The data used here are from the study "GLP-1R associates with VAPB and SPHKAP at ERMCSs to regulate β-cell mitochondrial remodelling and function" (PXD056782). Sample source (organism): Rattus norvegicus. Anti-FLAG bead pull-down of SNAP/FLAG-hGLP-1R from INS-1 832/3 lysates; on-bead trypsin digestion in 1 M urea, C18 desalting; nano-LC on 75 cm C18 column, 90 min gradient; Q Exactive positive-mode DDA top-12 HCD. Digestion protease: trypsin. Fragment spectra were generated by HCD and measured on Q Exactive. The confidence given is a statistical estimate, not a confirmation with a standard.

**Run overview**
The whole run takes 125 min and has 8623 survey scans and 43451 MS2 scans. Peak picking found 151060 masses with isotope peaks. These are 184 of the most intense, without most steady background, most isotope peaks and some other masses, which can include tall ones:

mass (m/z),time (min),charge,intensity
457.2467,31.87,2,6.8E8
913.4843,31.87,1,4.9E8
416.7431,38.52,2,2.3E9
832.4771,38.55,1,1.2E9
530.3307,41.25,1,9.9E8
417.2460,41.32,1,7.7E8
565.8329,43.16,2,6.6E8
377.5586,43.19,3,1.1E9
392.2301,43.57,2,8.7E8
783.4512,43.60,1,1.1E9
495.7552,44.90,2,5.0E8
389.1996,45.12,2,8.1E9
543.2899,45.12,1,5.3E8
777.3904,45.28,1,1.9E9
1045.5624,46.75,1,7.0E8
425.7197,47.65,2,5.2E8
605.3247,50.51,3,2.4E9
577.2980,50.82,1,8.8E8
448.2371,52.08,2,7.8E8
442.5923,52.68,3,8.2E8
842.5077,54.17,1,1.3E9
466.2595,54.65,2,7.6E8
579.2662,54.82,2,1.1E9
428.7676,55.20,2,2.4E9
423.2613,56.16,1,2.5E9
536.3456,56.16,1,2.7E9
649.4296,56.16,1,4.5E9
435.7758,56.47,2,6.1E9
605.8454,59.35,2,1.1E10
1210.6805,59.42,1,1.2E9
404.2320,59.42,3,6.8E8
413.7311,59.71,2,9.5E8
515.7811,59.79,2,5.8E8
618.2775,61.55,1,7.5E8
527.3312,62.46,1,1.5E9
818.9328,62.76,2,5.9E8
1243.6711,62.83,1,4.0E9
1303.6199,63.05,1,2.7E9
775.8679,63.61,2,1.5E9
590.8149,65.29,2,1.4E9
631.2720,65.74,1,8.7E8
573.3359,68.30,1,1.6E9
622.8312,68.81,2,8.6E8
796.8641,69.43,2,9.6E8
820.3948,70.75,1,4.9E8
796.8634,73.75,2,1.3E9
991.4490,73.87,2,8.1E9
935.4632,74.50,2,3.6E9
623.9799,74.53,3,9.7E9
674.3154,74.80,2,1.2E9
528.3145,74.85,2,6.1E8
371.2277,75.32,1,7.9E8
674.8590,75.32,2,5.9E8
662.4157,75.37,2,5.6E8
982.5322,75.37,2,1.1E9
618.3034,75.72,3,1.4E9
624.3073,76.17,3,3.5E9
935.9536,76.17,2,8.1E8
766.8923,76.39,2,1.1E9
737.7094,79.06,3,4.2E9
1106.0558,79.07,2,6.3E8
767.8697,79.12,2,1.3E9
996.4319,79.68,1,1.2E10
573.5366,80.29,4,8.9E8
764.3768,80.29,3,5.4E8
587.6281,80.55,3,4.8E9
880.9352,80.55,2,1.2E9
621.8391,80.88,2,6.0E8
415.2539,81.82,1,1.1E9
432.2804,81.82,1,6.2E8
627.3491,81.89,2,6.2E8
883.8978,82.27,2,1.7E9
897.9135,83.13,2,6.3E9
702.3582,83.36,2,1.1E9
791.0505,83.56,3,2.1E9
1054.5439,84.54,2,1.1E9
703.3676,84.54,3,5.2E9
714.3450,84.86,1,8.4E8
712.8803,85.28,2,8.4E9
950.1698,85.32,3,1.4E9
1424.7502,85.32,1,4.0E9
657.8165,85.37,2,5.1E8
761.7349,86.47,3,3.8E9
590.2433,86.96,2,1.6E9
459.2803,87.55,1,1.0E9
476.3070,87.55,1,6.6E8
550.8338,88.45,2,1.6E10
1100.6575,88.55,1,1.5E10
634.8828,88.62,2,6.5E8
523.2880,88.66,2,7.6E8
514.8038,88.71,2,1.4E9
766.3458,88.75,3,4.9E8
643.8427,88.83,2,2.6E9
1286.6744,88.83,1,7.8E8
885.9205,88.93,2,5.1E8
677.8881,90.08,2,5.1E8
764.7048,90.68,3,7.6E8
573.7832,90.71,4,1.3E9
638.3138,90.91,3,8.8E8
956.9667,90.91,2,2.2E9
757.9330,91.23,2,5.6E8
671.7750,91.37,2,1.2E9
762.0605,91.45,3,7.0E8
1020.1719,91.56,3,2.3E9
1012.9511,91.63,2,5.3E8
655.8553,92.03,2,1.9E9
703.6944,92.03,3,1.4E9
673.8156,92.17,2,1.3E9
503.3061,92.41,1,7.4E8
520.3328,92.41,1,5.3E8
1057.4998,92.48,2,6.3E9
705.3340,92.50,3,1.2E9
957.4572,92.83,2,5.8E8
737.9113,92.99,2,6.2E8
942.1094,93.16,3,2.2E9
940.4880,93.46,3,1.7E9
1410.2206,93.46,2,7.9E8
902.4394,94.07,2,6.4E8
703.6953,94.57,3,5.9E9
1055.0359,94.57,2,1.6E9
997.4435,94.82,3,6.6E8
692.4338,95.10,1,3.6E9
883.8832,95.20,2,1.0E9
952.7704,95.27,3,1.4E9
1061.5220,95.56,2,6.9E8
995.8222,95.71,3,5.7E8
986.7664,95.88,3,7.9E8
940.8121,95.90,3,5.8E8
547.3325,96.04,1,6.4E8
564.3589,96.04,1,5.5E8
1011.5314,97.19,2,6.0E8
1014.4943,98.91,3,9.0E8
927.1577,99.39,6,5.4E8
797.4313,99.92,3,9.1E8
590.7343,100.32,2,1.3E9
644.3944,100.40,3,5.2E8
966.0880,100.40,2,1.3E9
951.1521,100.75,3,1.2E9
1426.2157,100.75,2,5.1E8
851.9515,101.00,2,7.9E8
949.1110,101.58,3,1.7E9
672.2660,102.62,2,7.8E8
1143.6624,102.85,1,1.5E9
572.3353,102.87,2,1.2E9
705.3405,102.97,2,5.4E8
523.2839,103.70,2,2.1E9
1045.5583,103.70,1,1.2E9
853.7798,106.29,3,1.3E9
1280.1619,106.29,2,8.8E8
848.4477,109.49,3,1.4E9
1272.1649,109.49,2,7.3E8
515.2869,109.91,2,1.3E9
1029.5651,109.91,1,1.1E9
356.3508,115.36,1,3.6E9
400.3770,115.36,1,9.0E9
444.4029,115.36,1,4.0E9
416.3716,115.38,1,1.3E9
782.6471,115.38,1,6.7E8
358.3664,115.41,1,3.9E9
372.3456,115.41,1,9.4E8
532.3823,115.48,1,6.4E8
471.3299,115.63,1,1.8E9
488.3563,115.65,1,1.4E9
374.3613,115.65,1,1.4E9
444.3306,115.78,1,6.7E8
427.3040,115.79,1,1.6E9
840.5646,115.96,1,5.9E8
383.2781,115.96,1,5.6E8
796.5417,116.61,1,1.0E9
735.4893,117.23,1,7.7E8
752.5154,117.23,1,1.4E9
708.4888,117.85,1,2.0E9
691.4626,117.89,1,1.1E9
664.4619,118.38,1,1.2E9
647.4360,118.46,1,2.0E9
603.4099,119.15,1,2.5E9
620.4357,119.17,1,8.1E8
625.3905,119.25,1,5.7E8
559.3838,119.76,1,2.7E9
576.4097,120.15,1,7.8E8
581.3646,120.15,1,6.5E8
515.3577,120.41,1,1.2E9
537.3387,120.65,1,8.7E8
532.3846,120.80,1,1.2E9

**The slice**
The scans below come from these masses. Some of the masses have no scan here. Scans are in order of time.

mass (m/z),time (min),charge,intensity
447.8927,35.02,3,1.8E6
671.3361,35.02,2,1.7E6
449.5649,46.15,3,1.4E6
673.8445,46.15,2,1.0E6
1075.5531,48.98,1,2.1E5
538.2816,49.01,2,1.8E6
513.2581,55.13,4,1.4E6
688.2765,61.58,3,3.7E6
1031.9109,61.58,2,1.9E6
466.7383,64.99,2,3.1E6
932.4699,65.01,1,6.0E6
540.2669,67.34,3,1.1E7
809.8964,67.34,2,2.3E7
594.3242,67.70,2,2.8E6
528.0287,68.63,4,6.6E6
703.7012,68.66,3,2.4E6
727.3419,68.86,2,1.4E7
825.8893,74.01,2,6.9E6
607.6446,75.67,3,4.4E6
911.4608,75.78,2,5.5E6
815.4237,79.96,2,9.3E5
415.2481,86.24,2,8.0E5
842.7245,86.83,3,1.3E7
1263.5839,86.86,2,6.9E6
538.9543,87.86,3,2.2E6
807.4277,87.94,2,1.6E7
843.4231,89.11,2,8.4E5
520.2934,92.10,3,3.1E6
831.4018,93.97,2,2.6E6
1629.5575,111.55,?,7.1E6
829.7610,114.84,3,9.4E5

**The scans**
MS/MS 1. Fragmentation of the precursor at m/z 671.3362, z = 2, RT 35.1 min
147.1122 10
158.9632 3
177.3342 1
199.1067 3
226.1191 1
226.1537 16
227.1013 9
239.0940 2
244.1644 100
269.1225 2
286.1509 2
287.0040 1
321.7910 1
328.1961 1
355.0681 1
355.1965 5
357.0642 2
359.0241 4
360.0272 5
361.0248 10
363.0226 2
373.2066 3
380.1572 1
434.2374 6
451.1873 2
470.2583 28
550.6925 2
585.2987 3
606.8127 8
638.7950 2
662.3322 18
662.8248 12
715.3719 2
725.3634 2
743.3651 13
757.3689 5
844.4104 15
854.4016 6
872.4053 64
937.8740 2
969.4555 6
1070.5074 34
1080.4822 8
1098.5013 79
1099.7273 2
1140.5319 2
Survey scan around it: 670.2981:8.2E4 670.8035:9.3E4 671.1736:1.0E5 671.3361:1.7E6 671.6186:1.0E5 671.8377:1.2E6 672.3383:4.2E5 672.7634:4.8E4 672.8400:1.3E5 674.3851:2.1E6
Fragment annotation: 147.1122 y1 +K | 244.1644 y2 +P | 373.2066 y3 +E | 470.2583 y4 +P | 757.3689 y7 +SAE | 606.8127 y11^2+ | 286.1509 b2 +ER | 585.2987 b5 +EAV | 743.3651 b7 +SA | 872.4053 b8 +E | 969.4555 b9 +P | 1098.5013 b10 +E | 226.1537 y2-18 | 355.1965 y3-18 | 269.1225 b2-17 | 854.4016 b8-18 | 1080.4822 b10-18 | 715.3719 a7 | 844.4104 a8 | 1070.5074 a10 | 662.3322 precursor-18^2+ | 662.8248 precursor-17^2+ | 199.1067 int EP-28 | 227.1013 int EP
Best match: EREAVSAEPEPK - 99%

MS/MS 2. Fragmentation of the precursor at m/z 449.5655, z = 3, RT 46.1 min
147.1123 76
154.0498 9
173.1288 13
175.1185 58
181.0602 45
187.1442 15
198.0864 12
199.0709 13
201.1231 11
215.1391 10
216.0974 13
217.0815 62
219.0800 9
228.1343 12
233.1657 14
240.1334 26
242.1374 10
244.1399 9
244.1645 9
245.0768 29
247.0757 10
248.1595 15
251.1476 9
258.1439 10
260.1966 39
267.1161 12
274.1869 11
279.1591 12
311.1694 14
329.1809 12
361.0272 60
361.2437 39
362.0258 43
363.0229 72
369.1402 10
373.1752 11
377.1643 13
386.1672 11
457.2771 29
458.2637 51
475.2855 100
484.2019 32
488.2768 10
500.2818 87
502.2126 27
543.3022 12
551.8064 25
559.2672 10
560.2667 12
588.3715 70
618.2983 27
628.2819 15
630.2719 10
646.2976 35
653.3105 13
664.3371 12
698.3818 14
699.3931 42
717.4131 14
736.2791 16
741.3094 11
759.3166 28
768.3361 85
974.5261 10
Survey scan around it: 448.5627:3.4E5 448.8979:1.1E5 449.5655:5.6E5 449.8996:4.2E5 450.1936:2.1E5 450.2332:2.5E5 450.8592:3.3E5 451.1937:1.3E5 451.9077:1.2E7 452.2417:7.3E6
Fragment annotation: 147.1123 y1 +K | 260.1966 y2 +L | 361.2437 y3 +T | 475.2855 y4 +N | 588.3715 y5 +L | 717.4131 y6 +E | 551.8064 y9^2+ +KEQ | 245.0768 b2 +DE | 373.1752 b3 +K | 502.2126 b4 +E | 630.2719 b5 +Q | 759.3166 b6 +E | 457.2771 y4-18 | 458.2637 y4-17 | 484.2019 b4-18 | 741.3094 b6-18 | 217.0815 a2 | 187.1442 int TL-28 | 198.0864 int NT-18 | 215.1391 int TL | 216.0974 int NT | 228.1343 int LN | 240.1334 int EK-18 | 258.1439 int EK | 311.1694 int LNT-18 | 329.1809 int LNT
Best match: DEKEQELNTLK - 99%

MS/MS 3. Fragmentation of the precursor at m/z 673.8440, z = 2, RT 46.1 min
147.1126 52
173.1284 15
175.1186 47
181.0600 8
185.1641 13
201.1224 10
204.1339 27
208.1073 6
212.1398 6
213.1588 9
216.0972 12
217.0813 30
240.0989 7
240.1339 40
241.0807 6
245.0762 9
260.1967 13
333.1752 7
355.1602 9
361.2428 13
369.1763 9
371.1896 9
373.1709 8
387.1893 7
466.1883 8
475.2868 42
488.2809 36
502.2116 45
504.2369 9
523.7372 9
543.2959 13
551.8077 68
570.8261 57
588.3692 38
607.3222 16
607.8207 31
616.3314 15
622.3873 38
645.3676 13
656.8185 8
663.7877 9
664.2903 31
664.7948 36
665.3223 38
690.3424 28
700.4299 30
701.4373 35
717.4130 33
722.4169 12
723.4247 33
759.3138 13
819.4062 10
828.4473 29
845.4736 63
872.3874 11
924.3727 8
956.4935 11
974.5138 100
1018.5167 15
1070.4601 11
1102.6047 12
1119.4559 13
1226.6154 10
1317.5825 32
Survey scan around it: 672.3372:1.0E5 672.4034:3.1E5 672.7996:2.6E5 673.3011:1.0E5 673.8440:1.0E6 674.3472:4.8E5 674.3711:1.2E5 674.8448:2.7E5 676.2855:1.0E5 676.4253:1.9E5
Same neutral mass as scan 2, at another charge and at about the same time. Shared peaks include that scan's b6, y1, y2, y3, y4, y5, y6 and y9^2+.
Fragment annotation: 147.1126 y1 +K | 260.1967 y2 +L | 361.2428 y3 +T | 475.2868 y4 +N | 588.3692 y5 +L | 717.4130 y6 +E | 845.4736 y7 +Q | 974.5138 y8 +E | 1102.6047 y9 +K | 551.8077 y9^2+ | 616.3314 y10^2+ +E | 245.0762 b2 +DE | 373.1709 b3 +K | 502.2116 b4 +E | 759.3138 b6 +QE | 828.4473 y7-17 | 543.2959 y9-17^2+ | 607.3222 y10-18^2+ | 607.8207 y10-17^2+ | 355.1602 b3-18 | 1070.4601 b9-17 | 217.0813 a2 | 665.3223 precursor-17^2+ | 216.0972 int NT | 369.1763 int EKE-18 | 371.1896 int QEL | 387.1893 int EKE
Best match: DEKEQELNTLK - 99%

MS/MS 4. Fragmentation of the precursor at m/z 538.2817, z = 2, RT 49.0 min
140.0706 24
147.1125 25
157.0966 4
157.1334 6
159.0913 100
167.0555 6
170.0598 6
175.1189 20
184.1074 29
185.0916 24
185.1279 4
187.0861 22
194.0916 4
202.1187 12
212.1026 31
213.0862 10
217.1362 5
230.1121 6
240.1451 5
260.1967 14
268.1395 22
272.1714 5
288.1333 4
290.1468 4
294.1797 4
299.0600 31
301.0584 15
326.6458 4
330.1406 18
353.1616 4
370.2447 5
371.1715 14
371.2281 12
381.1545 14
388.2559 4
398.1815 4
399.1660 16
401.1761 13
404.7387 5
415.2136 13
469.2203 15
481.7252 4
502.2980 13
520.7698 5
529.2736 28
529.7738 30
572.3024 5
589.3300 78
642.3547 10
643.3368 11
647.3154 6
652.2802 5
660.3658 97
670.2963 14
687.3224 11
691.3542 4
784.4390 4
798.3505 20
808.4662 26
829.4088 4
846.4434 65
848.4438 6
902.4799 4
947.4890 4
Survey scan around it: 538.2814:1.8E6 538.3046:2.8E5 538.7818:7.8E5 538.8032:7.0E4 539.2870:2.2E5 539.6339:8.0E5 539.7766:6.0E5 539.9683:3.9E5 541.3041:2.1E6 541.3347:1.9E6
Fragment annotation: 147.1125 y1 +K | 260.1967 y2 +L | 388.2559 y3 +Q | 502.2980 y4 +N | 589.3300 y5 +S | 660.3658 y6 +A | 846.4434 y7 +W | 947.4890 y8 +T | 230.1121 b2 +QT | 370.2447 y3-18 | 371.2281 y3-17 | 572.3024 y5-17 | 642.3547 y6-18 | 643.3368 y6-17 | 415.2136 y7-17^2+ | 212.1026 b2-18 | 213.0862 b2-17 | 398.1815 b3-18 | 399.1660 b3-17 | 469.2203 b4-18 | 670.2963 b6-18 | 798.3505 b7-18 | 202.1187 a2 | 529.2736 precursor-18^2+ | 288.1333 int TW | 330.1406 int SNQ | 401.1761 int ASNQ | 159.0913 imm W | 529.7738 precursor-18^2+ isotope
Best match: QTWASNQLK - 99%

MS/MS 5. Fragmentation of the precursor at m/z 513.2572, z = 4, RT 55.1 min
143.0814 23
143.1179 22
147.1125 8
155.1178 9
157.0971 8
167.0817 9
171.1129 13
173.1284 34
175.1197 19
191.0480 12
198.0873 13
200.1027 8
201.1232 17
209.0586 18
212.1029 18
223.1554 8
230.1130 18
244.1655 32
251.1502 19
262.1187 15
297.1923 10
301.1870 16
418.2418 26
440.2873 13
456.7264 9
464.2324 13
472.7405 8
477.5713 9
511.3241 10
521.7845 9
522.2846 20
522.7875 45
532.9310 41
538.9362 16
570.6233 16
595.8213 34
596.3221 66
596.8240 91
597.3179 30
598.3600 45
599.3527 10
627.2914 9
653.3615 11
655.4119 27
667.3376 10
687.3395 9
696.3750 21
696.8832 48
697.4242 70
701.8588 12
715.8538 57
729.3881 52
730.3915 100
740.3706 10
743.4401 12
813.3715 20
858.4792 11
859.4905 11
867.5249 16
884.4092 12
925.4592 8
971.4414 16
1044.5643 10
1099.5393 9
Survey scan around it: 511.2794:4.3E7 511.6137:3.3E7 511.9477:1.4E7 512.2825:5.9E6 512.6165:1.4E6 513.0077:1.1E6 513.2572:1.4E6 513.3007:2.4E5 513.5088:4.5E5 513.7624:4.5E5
Fragment annotation: 209.0586 y2 +SC | 813.3715 b7 | 884.4092 b8 +A | 971.4414 b9 +S | 1099.5393 b10 +K | 715.8538 b13^2+ +PPH | 477.5713 b13^3+ | 538.9362 b15^3+ +PS | 191.0480 y2-18 | 201.1232 a2
Best match: VERPDSEASKPPHPSLLSC via the M+1 peak - 75%

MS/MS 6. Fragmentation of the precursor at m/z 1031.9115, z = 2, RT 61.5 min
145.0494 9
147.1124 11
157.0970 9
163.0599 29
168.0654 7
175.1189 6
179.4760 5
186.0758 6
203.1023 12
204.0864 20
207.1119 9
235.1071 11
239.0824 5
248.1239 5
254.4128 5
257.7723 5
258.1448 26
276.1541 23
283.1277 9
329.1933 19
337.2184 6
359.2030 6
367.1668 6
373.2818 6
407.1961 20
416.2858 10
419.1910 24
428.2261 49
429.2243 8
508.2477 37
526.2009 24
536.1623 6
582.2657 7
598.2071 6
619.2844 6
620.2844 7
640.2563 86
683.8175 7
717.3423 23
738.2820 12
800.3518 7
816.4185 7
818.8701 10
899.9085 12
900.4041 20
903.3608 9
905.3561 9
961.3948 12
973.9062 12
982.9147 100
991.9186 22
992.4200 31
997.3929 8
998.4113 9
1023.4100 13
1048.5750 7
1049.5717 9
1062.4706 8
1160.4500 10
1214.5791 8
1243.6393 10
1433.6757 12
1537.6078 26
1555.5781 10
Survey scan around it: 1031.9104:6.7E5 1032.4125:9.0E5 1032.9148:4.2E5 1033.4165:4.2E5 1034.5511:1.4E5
Fragment annotation: 147.1124 y1 +K | 276.1541 y2 +E | 407.1961 y3 +M | 508.2477 y4 +T | 800.3518 y6 +YE | 903.3608 y7 +C | 1537.6078 y13 | 203.1023 b2 +TT | 359.2030 b3 +R | 526.2009 b4 +S(+79.97) | 738.2820 b6 +PD | 997.3929 b9 +TSA | 1160.4500 b10 +Y | 1555.5781 b13 +CYE | 258.1448 y2-18 | 619.2844 y5-18 | 428.2261 b4-98 | 1062.4706 b10-98 | 982.9147 precursor-98^2+ | 1023.4100 precursor-17^2+ | 207.1119 int AY-28 | 235.1071 int AY
Best match: TTRS(+79.97)PDTSAYCYETMEK - 99%

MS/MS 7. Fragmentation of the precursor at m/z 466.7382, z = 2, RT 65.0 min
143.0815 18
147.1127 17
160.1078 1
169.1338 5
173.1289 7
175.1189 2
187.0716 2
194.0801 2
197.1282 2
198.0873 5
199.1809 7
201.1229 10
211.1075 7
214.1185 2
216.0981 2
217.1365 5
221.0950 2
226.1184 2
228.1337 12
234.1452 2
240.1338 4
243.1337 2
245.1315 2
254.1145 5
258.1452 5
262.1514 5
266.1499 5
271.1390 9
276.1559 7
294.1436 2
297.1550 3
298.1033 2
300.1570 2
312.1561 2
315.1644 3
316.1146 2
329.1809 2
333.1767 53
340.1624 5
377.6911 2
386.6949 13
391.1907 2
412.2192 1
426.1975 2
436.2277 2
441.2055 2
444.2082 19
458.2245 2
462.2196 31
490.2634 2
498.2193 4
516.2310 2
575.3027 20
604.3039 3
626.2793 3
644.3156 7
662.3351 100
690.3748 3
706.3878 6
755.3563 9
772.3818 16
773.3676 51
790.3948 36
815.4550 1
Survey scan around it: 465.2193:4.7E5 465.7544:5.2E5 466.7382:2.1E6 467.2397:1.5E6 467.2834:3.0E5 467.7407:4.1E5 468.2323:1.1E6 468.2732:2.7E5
Fragment annotation: 147.1127 y1 +K | 276.1559 y2 +E | 333.1767 y3 +G | 462.2196 y4 +E | 575.3027 y5 +L | 662.3351 y6 +S | 790.3948 y7 +Q | 143.0815 b1 +(+43.01)-V | 271.1390 b2 +Q | 258.1452 y2-18 | 315.1644 y3-18 | 444.2082 y4-18 | 772.3818 y7-18 | 773.3676 y7-17 | 386.6949 y7-18^2+ | 254.1145 b2-17 | 340.1624 b3-18 | 458.2245 precursor-17^2+ | 173.1289 int SL-28 | 187.0716 int EG | 198.0873 int QS-18 | 201.1229 int SL | 216.0981 int QS | 243.1337 int LE | 298.1033 int EGE-18 | 300.1570 int LEG | 316.1146 int EGE | 329.1809 int QSL
Best match: (+43.01)-VQSLEGEK - 85%

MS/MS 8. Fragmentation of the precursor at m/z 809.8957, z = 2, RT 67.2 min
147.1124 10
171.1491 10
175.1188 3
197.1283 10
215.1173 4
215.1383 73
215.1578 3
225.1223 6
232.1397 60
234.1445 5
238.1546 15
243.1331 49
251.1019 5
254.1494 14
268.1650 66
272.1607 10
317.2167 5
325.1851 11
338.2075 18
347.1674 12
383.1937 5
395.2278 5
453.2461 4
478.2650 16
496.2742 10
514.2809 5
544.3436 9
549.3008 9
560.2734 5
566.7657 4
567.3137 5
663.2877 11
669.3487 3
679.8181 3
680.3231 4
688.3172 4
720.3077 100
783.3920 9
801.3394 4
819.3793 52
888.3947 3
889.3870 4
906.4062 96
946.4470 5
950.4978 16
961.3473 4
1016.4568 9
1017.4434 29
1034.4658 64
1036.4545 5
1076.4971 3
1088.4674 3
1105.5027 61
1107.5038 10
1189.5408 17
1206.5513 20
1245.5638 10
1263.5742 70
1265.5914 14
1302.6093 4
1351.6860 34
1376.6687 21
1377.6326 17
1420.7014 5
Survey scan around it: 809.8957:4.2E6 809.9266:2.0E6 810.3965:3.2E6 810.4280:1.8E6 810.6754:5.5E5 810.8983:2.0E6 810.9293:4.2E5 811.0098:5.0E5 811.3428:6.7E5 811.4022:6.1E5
Fragment annotation: 175.1188 y1 +R | 232.1397 y2 +G | 347.1674 y3 +D | 560.2734 y5 +NV | 663.2877 y6 +C | 720.3077 y7 +G | 819.3793 y8 +V | 906.4062 y9 +S | 1034.4658 y10 +Q | 1105.5027 y11 +A | 1206.5513 y12 +T | 1263.5742 y13 +G | 1376.6687 y14 +L | 243.1331 b2 +EI | 514.2809 b5 +LGT | 888.3947 y9-18 | 889.3870 y9-17 | 1016.4568 y10-18 | 1017.4434 y10-17 | 1088.4674 y11-17 | 1245.5638 y13-18 | 679.8181 y14-18^2+ | 680.3231 y14-17^2+ | 225.1223 b2-18 | 338.2075 b3-18 | 395.2278 b4-18 | 496.2742 b5-18 | 567.3137 b6-18 | 783.3920 b8-17 | 215.1383 a2 | 254.1494 int LGT-18 | 272.1607 int LGT
Best match: EILGTAQSVGCNVDGR - 99%

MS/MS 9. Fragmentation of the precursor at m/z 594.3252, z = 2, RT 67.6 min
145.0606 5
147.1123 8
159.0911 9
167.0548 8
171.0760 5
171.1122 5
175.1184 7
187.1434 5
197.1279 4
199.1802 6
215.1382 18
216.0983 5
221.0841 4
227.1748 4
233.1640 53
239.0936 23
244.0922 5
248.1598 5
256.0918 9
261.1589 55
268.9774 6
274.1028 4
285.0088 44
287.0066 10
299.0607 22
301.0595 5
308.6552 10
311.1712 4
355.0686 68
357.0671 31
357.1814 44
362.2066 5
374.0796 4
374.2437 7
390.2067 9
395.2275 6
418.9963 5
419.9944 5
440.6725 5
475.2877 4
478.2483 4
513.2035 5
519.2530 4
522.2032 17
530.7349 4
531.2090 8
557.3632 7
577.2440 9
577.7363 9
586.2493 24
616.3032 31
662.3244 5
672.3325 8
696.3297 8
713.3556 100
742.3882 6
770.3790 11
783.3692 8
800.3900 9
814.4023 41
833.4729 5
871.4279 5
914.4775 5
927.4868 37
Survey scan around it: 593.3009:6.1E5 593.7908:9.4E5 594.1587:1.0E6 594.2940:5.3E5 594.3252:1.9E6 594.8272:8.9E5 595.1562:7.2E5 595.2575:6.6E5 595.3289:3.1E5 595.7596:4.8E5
Fragment annotation: 175.1184 y1 +R | 390.2067 y4 +GSA | 519.2530 y5 +E | 616.3032 y6 +P | 308.6552 y6^2+ | 713.3556 y7 +P | 357.1814 y7^2+ | 814.4023 y8 +T | 927.4868 y9 +I | 261.1589 b2 +LF | 374.2437 b3 +I | 475.2877 b4 +T | 696.3297 y7-17 | 233.1640 a2 | 145.0606 int GS | 187.1434 int IT-28 | 197.1279 int IT-18 | 215.1382 int IT | 216.0983 int GSA | 256.0918 int EGS-18 | 274.1028 int EGS | 362.2066 int FIT
Best match: LFITPPEGSAR - 99%

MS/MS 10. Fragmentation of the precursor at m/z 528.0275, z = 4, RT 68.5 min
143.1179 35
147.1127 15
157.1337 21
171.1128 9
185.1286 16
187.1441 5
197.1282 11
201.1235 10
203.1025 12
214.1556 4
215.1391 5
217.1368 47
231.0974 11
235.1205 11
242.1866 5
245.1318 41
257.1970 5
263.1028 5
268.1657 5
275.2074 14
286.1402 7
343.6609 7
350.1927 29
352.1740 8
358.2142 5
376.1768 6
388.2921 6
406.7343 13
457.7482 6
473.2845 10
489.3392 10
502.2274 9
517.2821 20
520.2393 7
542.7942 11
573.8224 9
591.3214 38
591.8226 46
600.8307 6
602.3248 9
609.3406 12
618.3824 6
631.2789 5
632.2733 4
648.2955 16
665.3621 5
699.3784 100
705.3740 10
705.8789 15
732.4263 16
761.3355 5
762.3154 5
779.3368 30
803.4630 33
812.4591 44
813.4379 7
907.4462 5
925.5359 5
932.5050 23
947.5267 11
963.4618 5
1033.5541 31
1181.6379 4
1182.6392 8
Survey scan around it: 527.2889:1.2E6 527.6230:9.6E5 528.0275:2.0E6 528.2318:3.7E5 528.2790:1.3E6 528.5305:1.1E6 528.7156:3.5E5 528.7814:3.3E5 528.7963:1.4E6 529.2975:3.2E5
Fragment annotation: 147.1127 y1 +K | 275.2074 y2 +K | 388.2921 y3 +L | 489.3392 y4 +T | 618.3824 y5 +E | 732.4263 y6 +N | 803.4630 y7 +A | 932.5050 y8 +E | 1033.5541 y9 +T | 517.2821 y9^2+ | 573.8224 y10^2+ +L | 609.3406 y11^2+ +A | 263.1028 b2 +FD | 520.2393 b4 +KE | 648.2955 b5 +Q | 779.3368 b6 +M | 963.4618 b8 +IA | 257.1970 y2-18 | 457.7482 y8-18^2+ | 600.8307 y11-17^2+ | 502.2274 b4-18 | 631.2789 b5-17 | 761.3355 b6-18 | 762.3154 b6-17
Best match: FDKEQMIALTEANETLKK - 99%

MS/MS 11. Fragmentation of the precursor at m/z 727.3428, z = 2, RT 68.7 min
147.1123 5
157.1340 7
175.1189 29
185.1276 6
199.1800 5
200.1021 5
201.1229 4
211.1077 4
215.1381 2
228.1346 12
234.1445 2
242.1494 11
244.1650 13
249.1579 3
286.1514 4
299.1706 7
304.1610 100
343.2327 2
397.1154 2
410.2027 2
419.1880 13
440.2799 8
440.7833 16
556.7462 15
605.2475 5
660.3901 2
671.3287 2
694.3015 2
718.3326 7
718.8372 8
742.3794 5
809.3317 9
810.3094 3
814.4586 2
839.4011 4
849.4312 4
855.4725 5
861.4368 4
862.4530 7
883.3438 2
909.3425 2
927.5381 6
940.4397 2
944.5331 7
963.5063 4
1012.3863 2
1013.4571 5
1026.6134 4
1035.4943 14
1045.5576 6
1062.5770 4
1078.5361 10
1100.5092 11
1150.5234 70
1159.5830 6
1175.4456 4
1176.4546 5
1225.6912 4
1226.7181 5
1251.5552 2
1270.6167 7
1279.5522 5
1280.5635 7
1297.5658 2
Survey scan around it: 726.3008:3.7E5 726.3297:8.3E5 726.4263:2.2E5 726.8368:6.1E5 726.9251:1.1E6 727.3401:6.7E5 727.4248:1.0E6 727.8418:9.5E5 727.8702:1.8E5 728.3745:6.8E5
Fragment annotation: nothing assigned
Best match: unassigned

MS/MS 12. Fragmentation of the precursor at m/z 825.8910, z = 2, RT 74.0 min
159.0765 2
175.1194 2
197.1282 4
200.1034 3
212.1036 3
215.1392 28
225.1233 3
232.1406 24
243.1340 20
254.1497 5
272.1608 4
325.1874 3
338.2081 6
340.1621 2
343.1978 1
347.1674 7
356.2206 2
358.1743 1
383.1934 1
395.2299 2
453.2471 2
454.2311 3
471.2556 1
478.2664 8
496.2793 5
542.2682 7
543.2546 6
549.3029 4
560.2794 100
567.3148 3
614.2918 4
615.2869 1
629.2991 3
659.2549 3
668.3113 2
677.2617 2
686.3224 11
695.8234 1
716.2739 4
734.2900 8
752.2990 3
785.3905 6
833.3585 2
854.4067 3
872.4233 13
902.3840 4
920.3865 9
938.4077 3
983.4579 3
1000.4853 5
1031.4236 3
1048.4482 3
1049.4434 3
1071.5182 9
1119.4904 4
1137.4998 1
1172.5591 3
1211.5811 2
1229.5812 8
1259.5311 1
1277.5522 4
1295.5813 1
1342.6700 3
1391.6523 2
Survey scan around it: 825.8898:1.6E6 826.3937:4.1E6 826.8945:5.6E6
Against scan 8, this peptide measures about 31.99 Da heavier. Recurring here: scan 8's b2, y1, y2, y3 and y5. Moved by the same mass: scan 8's y7 to 752.2990, y9 to 938.4077, y11 to 1137.4998, y13 to 1295.5813.
Fragment annotation: 175.1194 y1 +R | 232.1406 y2 +G | 347.1674 y3 +D | 560.2794 y5 +NV | 752.2990 y7 +GC(+31.99) | 938.4077 y9 +SV | 1137.4998 y11 +AQ | 1295.5813 y13 +GT | 243.1340 b2 +EI | 356.2206 b3 +L | 542.2682 y5-18 | 543.2546 y5-17 | 677.2617 y6-18 | 734.2900 y7-18 | 833.3585 y8-18 | 920.3865 y9-18 | 1048.4482 y10-18 | 1049.4434 y10-17 | 1119.4904 y11-18 | 1277.5522 y13-18 | 695.8234 y14-18^2+ | 225.1233 b2-18 | 338.2081 b3-18 | 395.2299 b4-18 | 496.2793 b5-18 | 567.3148 b6-18 | 215.1392 a2 | 159.0765 int GT | 200.1034 int AQ | 254.1497 int LGT-18 | 272.1608 int LGT | 343.1978 int LGTA | 358.1743 int GTAQ
Best match: EILGTAQSVGC(+31.99)NVDGR - 85%

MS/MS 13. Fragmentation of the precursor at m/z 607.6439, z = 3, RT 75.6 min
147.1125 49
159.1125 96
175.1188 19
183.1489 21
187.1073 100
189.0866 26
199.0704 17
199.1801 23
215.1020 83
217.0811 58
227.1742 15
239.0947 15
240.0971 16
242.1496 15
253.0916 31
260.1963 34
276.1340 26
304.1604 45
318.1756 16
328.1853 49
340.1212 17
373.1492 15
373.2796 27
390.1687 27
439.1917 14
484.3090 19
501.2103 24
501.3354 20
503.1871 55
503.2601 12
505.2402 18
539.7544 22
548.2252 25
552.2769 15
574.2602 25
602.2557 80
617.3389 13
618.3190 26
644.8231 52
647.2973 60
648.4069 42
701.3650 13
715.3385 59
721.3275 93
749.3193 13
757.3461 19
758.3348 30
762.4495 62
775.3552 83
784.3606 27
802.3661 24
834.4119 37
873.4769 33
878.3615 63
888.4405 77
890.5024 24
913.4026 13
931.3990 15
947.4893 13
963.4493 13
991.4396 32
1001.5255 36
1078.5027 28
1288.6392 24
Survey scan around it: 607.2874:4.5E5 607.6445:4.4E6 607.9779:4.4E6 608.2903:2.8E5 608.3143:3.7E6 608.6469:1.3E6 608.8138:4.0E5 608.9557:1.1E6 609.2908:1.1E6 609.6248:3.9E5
Fragment annotation: 147.1125 y1 +K | 260.1963 y2 +L | 373.2796 y3 +I | 501.3354 y4 +Q | 648.4069 y5 +F | 762.4495 y6 +N | 890.5024 y7 +Q | 503.1871 b4 | 602.2557 b5 +V | 715.3385 b6 +L | 802.3661 b7 +S | 484.3090 y4-17 | 873.4769 y7-17 | 784.3606 b7-18 | 913.4026 b8-18 | 574.2602 a5 | 328.1853 int DVL | 340.1212 int SHD | 439.1917 int SHDV | 503.2601 int NFQI
Best match: YSHDVLSEQNFQILK - 99%

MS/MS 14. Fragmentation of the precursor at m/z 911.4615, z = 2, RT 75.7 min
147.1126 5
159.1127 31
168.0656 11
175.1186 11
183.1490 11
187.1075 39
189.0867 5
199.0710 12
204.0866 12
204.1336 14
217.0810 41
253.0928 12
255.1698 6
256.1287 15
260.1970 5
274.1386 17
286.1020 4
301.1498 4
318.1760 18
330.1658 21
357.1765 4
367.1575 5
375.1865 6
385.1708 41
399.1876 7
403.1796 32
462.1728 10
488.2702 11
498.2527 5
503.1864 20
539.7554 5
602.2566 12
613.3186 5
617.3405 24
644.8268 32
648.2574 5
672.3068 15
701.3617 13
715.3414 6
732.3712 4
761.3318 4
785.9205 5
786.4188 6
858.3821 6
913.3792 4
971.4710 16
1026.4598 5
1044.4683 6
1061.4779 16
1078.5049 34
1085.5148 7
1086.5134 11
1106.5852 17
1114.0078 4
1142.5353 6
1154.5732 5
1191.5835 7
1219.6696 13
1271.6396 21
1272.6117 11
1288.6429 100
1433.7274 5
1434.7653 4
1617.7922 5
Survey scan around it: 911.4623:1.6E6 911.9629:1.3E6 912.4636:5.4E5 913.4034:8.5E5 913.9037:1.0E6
Fragment annotation: 147.1126 y1 +K | 260.1970 y2 +L | 1106.5852 y9 | 1219.6696 y10 +L | 785.9205 y13^2+ +HDV | 503.1864 b4 | 602.2566 b5 +V | 715.3414 b6 +L | 786.4188 y13^2+ isotope
Best match: YSHDVLSEQNFQILK via the M+1 peak - 75%

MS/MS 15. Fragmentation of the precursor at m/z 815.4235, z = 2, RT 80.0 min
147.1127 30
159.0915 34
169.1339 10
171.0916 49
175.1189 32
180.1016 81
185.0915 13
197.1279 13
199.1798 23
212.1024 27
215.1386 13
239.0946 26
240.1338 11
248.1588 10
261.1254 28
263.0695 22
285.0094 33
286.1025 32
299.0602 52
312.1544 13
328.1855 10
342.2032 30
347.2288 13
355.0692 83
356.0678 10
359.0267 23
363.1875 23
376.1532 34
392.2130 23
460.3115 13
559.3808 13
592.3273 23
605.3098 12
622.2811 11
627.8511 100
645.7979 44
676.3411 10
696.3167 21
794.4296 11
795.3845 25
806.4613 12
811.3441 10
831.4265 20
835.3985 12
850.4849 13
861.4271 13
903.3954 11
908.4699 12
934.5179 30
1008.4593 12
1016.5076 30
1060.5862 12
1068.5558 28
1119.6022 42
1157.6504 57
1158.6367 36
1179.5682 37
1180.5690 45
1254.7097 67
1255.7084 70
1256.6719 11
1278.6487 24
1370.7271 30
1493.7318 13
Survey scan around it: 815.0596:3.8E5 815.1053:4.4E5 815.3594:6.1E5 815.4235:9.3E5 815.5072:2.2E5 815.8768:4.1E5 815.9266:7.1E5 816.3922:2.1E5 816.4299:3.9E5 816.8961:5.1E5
Fragment annotation: 147.1127 y1 +K | 347.2288 y3 +SI | 460.3115 y4 +L | 559.3808 y5 +V | 1060.5862 y10 | 1157.6504 y11 +P | 627.8511 y12^2+ +P | 261.1254 b2 +LM(+15.99) | 376.1532 b3 +D | 197.1279 b2-64 | 312.1544 b3-64
Best match: LM(+15.99)DPPSDEAVVLSIK - 99%

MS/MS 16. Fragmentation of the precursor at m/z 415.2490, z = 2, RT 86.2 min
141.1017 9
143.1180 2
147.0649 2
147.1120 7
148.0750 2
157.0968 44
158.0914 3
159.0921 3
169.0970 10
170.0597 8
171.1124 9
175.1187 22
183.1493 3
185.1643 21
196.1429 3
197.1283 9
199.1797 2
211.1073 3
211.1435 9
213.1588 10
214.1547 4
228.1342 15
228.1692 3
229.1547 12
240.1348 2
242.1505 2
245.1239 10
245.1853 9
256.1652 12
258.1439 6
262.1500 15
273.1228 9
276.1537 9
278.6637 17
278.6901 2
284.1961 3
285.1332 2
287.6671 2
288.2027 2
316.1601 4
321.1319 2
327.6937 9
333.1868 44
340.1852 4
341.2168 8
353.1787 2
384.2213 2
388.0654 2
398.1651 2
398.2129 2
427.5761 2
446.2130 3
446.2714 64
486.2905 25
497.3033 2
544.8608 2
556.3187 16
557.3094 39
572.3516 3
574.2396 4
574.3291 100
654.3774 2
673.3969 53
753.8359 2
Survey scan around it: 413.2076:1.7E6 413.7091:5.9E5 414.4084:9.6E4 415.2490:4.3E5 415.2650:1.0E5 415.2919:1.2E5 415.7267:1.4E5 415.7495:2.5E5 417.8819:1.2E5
Fragment annotation: 175.1187 y1 +R | 262.1500 y2 +S | 333.1868 y3 +A | 446.2714 y4 +I | 574.3291 y5 +Q | 287.6671 y5^2+ | 673.3969 y6 +V | 157.0968 b1 +(+43.01)-L | 256.1652 b2 +V | 384.2213 b3 +Q | 497.3033 b4 +I | 158.0914 y1-17 | 245.1239 y2-17 | 316.1601 y3-17 | 556.3187 y5-18 | 278.6637 y5-18^2+ | 228.1692 a2 | 214.1547 int QI-28 | 228.1342 int VQ | 242.1505 int QI | 341.2168 int VQI
Best match: (+43.01)-LVQIASR - 90%

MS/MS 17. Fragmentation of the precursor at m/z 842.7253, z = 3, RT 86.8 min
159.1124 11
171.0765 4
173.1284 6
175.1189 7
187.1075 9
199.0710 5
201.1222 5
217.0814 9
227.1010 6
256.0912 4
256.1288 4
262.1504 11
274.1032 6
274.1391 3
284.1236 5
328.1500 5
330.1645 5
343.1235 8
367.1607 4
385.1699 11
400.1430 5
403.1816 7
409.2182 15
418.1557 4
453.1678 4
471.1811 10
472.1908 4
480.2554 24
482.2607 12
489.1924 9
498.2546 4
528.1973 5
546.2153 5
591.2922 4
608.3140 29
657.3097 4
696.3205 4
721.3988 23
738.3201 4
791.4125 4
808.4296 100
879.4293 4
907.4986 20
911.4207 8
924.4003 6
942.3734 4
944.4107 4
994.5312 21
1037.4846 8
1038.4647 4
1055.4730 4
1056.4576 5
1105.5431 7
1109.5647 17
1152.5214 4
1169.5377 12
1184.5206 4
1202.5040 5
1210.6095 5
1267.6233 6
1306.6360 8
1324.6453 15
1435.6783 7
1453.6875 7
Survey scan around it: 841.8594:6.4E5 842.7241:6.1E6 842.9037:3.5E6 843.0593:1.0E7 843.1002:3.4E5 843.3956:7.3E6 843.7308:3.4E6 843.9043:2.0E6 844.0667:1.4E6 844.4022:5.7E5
Fragment annotation: 175.1189 y1 +R | 262.1504 y2 +S | 409.2182 y3 +F | 480.2554 y4 +A | 608.3140 y5 +Q | 721.3988 y6 +L | 808.4296 y7 +S | 907.4986 y8 +V | 994.5312 y9 +S | 1109.5647 y10 +D | 1210.6095 y11 +T | 1267.6233 y12 +G | 1324.6453 y13 +G | 1453.6875 y14 +E | 274.1032 b3 +GDT | 418.1557 b5 +SG | 489.1924 b6 +A | 546.2153 b7 +G | 1202.5040 b13 | 591.2922 y5-17 | 1306.6360 y13-18 | 1435.6783 y14-18 | 256.0912 b3-18 | 343.1235 b4-18 | 400.1430 b5-18 | 471.1811 b6-18 | 942.3734 b11-18 | 159.1124 int SV-28 | 173.1284 int SL-28 | 187.1075 int SV | 199.0710 int DT-18 | 201.1222 int SL | 217.0814 int DT | 227.1010 int PE | 256.1288 int SVS-18 | 274.1391 int SVS | 284.1236 int GPE | 328.1500 int PET | 330.1645 int SLE | 385.1699 int GPET | 403.1816 int TDSV | 657.3097 int PETSLE
Best match: GDTSGAGPETSLEGGTDSVSLQAFSR - 99%

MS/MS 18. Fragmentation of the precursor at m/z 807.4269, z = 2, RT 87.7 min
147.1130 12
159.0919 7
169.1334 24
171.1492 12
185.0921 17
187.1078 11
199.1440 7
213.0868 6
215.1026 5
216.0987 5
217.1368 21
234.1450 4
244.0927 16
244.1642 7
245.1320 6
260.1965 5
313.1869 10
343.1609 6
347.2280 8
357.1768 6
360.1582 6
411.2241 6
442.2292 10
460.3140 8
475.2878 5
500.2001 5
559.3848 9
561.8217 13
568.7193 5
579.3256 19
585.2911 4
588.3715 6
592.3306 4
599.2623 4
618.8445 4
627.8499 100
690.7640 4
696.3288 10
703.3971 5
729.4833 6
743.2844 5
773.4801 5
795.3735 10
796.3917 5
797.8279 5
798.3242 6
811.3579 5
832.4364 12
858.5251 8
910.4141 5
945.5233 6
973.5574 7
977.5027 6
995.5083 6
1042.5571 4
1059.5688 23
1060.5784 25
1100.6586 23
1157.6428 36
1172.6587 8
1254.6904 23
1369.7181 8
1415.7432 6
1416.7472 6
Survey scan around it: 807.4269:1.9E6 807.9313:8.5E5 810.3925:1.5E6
Against scan 15, this peptide measures about 15.99 Da lighter. The peaks in common include scan 15's y1, y3, y4, y5, y10, y11 and y12^2+. Moved by the same mass: scan 15's b2 to 245.1320, b3 to 360.1582.
Fragment annotation: 147.1130 y1 +K | 260.1965 y2 +I | 347.2280 y3 +S | 460.3140 y4 +L | 559.3848 y5 +V | 729.4833 y7 +AV | 858.5251 y8 +E | 973.5574 y9 +D | 1060.5784 y10 +S | 1157.6428 y11 +P | 579.3256 y11^2+ | 1254.6904 y12 +P | 627.8499 y12^2+ | 1369.7181 y13 +D | 245.1320 b2 +LM | 360.1582 b3 +D | 618.8445 y12-18^2+ | 217.1368 a2 | 171.1492 int VV-28 | 185.0921 int PS | 199.1440 int VV | 213.0868 int DP | 500.2001 int PSDEA | 599.2623 int PSDEAV
Best match: LMDPPSDEAVVLSIK - 99%

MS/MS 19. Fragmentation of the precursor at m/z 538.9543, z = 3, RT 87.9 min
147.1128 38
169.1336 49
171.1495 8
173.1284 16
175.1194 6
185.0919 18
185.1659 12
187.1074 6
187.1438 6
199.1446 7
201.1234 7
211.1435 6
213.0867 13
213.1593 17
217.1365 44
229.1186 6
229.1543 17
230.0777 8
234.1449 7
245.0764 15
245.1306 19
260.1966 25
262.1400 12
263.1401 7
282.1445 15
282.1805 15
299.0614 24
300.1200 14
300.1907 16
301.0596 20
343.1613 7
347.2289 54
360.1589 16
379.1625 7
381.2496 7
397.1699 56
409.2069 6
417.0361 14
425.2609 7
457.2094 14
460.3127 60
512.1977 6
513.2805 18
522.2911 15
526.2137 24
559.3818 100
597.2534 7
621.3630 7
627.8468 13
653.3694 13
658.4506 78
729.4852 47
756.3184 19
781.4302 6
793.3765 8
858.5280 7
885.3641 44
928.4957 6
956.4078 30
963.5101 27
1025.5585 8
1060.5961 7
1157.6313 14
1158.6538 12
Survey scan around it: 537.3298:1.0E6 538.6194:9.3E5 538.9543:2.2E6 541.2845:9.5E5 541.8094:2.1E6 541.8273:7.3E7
Fragment annotation: 147.1128 y1 +K | 260.1966 y2 +I | 347.2289 y3 +S | 460.3127 y4 +L | 559.3818 y5 +V | 658.4506 y6 +V | 729.4852 y7 +A | 858.5280 y8 +E | 1060.5961 y10 +SD | 1157.6313 y11 +P | 627.8468 y12^2+ +P | 245.1306 b2 +LM | 360.1589 b3 +D | 457.2094 b4 +P | 756.3184 b7 +PSD | 885.3641 b8 +E | 956.4078 b9 +A | 217.1365 a2 | 171.1495 int VV-28 | 173.1284 int LS-28 | 185.0919 int PS | 185.1659 int VL-28 | 199.1446 int VV | 201.1234 int LS | 213.0867 int DP | 213.1593 int VL | 245.0764 int DE | 282.1445 int PPS | 282.1805 int VLS-18 | 300.1200 int PSD | 300.1907 int VLS | 397.1699 int DPPS | 526.2137 int PPSDE | 597.2534 int PPSDEA
Best match: LMDPPSDEAVVLSIK via the M+1 peak - 99%

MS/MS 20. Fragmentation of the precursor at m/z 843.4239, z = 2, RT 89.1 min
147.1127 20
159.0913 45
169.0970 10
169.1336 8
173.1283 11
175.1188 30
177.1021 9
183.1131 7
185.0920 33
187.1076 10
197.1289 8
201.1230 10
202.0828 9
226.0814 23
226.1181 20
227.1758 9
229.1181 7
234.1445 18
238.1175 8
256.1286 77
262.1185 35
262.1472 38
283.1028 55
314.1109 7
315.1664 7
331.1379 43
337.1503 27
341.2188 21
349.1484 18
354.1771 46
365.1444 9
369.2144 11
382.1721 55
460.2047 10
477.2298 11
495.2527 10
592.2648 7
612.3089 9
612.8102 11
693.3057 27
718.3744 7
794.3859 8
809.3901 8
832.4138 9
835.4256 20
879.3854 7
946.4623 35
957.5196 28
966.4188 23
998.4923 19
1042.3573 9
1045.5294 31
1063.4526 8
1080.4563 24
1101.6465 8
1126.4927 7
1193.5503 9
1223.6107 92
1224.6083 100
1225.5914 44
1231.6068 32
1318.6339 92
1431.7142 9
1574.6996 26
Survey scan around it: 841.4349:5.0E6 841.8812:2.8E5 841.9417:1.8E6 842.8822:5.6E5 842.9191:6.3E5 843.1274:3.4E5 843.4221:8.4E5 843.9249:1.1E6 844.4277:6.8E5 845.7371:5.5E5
Fragment annotation: 175.1188 y1 +R | 835.4256 y7 | 998.4923 y8 +Y | 1223.6107 y10 +PQ | 612.3089 y10^2+ | 262.1185 b2 +FN | 349.1484 b3 +S | 331.1379 b3-18 | 832.4138 b7-18 | 1231.6068 b11-17 | 315.1664 int NSL | 612.8102 y10^2+ isotope | 1224.6083 y10 isotope
Best match: FNSLPQYSPITFDR via the M+1 peak - 85%

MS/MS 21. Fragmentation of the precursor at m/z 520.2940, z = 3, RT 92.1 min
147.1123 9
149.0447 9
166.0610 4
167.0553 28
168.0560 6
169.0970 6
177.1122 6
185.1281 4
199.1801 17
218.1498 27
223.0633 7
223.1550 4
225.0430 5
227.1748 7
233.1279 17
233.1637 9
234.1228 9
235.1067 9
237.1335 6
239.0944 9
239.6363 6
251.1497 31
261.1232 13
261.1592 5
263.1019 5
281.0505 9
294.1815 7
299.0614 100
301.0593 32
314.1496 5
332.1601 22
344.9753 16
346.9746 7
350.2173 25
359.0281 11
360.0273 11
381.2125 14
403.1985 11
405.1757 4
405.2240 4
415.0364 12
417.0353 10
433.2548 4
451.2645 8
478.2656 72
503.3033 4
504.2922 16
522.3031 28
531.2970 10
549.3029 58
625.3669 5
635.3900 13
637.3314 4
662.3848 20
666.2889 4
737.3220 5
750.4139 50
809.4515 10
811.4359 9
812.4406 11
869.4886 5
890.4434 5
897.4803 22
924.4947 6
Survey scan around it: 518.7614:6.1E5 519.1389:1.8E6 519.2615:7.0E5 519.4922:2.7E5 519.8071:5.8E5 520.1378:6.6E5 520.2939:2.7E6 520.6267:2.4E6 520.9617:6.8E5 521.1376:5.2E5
Fragment annotation: 147.1123 y1 +K | 218.1498 y2 +A | 381.2125 y3 +Y | 478.2656 y4 +P | 239.6363 y4^2+ | 549.3029 y5 +A | 662.3848 y6 +L | 809.4515 y7 +F | 251.1497 b2 +LH | 350.2173 b3 +V | 451.2645 b4 +T | 522.3031 b5 +A | 635.3900 b6 +L | 750.4139 b7 +D | 897.4803 b8 +F | 433.2548 b4-18 | 504.2922 b5-18 | 223.1550 a2 | 869.4886 a8 | 169.0970 int AP | 185.1281 int AL | 233.1279 int PY-28 | 233.1637 int FL-28 | 235.1067 int YA | 237.1335 int HV | 261.1232 int PY | 261.1592 int FL | 263.1019 int DF | 332.1601 int APY | 403.1985 int APYA
Best match: LHVTALDFLAPYAK - 99%

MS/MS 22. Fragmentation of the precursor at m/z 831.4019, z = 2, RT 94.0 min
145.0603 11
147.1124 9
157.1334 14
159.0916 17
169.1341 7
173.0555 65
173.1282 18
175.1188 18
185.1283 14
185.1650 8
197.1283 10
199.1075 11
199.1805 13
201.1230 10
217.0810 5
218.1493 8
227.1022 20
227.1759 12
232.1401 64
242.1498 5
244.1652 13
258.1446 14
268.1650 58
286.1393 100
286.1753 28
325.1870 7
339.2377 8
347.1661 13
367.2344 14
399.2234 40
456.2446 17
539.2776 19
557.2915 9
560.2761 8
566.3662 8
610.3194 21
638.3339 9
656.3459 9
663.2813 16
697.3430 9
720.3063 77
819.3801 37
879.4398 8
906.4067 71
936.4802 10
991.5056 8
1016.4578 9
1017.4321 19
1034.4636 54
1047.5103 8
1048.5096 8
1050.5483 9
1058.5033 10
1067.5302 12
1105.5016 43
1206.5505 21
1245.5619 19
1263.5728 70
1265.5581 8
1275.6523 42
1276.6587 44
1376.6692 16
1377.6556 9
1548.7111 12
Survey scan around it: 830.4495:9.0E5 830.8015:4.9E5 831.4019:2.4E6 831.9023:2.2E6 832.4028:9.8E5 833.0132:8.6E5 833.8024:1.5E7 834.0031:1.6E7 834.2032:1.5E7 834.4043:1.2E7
Against scan 8, this peptide measures about 43.01 Da heavier. Shared peaks include scan 8's y6, y7, y8, y9, y10, y11, y12 and y13. Shifted by that mass: scan 8's b2 to 286.1393, b5 to 557.2915.
Fragment annotation: 175.1188 y1 +R | 232.1401 y2 +G | 347.1661 y3 +D | 560.2761 y5 +NV | 663.2813 y6 +C | 720.3063 y7 +G | 819.3801 y8 +V | 906.4067 y9 +S | 1034.4636 y10 +Q | 1105.5016 y11 +A | 1206.5505 y12 +T | 1263.5728 y13 +G | 173.0555 b1 +(+43.01)-E | 286.1393 b2 +I | 399.2234 b3 +L | 456.2446 b4 +G | 557.2915 b5 +T | 1016.4578 y10-18 | 1017.4321 y10-17 | 1245.5619 y13-18 | 539.2776 b5-18 | 610.3194 b6-18 | 145.0603 a1 | 258.1446 a2 | 199.1805 int IL-28 | 227.1759 int IL
Best match: (+43.01)-EILGTAQSVGCNVDGR - 90%

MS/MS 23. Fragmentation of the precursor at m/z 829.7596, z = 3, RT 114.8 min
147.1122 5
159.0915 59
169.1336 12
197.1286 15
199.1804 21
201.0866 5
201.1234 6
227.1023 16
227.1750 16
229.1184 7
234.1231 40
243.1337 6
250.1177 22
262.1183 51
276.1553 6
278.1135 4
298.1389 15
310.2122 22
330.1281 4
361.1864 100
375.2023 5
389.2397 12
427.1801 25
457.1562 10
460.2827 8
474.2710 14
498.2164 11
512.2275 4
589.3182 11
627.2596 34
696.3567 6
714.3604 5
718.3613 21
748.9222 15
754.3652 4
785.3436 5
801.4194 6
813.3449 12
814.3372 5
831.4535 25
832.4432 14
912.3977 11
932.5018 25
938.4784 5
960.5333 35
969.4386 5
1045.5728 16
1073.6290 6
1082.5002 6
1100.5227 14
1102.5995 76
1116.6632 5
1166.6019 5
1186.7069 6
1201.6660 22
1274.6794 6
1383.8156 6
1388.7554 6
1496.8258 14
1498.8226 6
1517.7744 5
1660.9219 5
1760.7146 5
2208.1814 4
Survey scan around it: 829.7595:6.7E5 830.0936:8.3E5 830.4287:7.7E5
Fragment annotation: 147.1122 y1 +K | 276.1553 y2 +E | 389.2397 y3 +L | 589.3182 y5 +EA | 718.3613 y6 +E | 932.5018 y8 +TL | 1045.5728 y9 +L | 1102.5995 y10 +G | 1201.6660 y11 +V | 262.1183 b2 +NF | 361.1864 b3 +V | 474.2710 b4 +I | 1100.5227 b10 | 234.1231 a2 | 201.0866 int EA | 227.1023 int PE | 243.1337 int LE | 298.1389 int PEA | 310.2122 int VIP | 330.1281 int EAE | 427.1801 int PEAE | 498.2164 int PEAEA | 627.2596 int PEAEAE | 159.0915 imm W
Best match: NFVIPEAEAEWVGLTLEEALEK - 99%

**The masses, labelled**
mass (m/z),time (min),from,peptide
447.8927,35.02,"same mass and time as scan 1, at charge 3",EREAVSAEPEPK
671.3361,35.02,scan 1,EREAVSAEPEPK
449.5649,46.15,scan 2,DEKEQELNTLK
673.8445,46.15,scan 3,DEKEQELNTLK
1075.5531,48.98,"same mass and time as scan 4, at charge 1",QTWASNQLK
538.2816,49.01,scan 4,QTWASNQLK
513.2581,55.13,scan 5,VERPDSEASKPPHPSLLSC via the M+1 peak (uncertain)
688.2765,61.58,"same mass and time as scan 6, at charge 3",TTRS(+79.97)PDTSAYCYETMEK
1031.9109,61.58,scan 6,TTRS(+79.97)PDTSAYCYETMEK
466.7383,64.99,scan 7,(+43.01)-VQSLEGEK
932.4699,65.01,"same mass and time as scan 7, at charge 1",(+43.01)-VQSLEGEK
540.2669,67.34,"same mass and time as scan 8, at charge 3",EILGTAQSVGCNVDGR
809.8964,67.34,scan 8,EILGTAQSVGCNVDGR
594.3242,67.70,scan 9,LFITPPEGSAR
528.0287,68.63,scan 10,FDKEQMIALTEANETLKK
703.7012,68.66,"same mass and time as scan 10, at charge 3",FDKEQMIALTEANETLKK
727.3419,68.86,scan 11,not assigned
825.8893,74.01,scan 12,EILGTAQSVGC(+31.99)NVDGR
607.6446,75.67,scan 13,YSHDVLSEQNFQILK
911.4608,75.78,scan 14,YSHDVLSEQNFQILK via the M+1 peak (uncertain)
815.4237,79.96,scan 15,LM(+15.99)DPPSDEAVVLSIK
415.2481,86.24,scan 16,(+43.01)-LVQIASR
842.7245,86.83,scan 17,GDTSGAGPETSLEGGTDSVSLQAFSR
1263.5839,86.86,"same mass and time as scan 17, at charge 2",GDTSGAGPETSLEGGTDSVSLQAFSR
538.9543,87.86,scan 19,LMDPPSDEAVVLSIK via the M+1 peak
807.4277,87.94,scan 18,LMDPPSDEAVVLSIK
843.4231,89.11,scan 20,FNSLPQYSPITFDR via the M+1 peak
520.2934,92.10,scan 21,LHVTALDFLAPYAK
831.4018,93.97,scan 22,(+43.01)-EILGTAQSVGCNVDGR
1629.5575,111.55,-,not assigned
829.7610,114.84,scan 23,NFVIPEAEAEWVGLTLEEALEK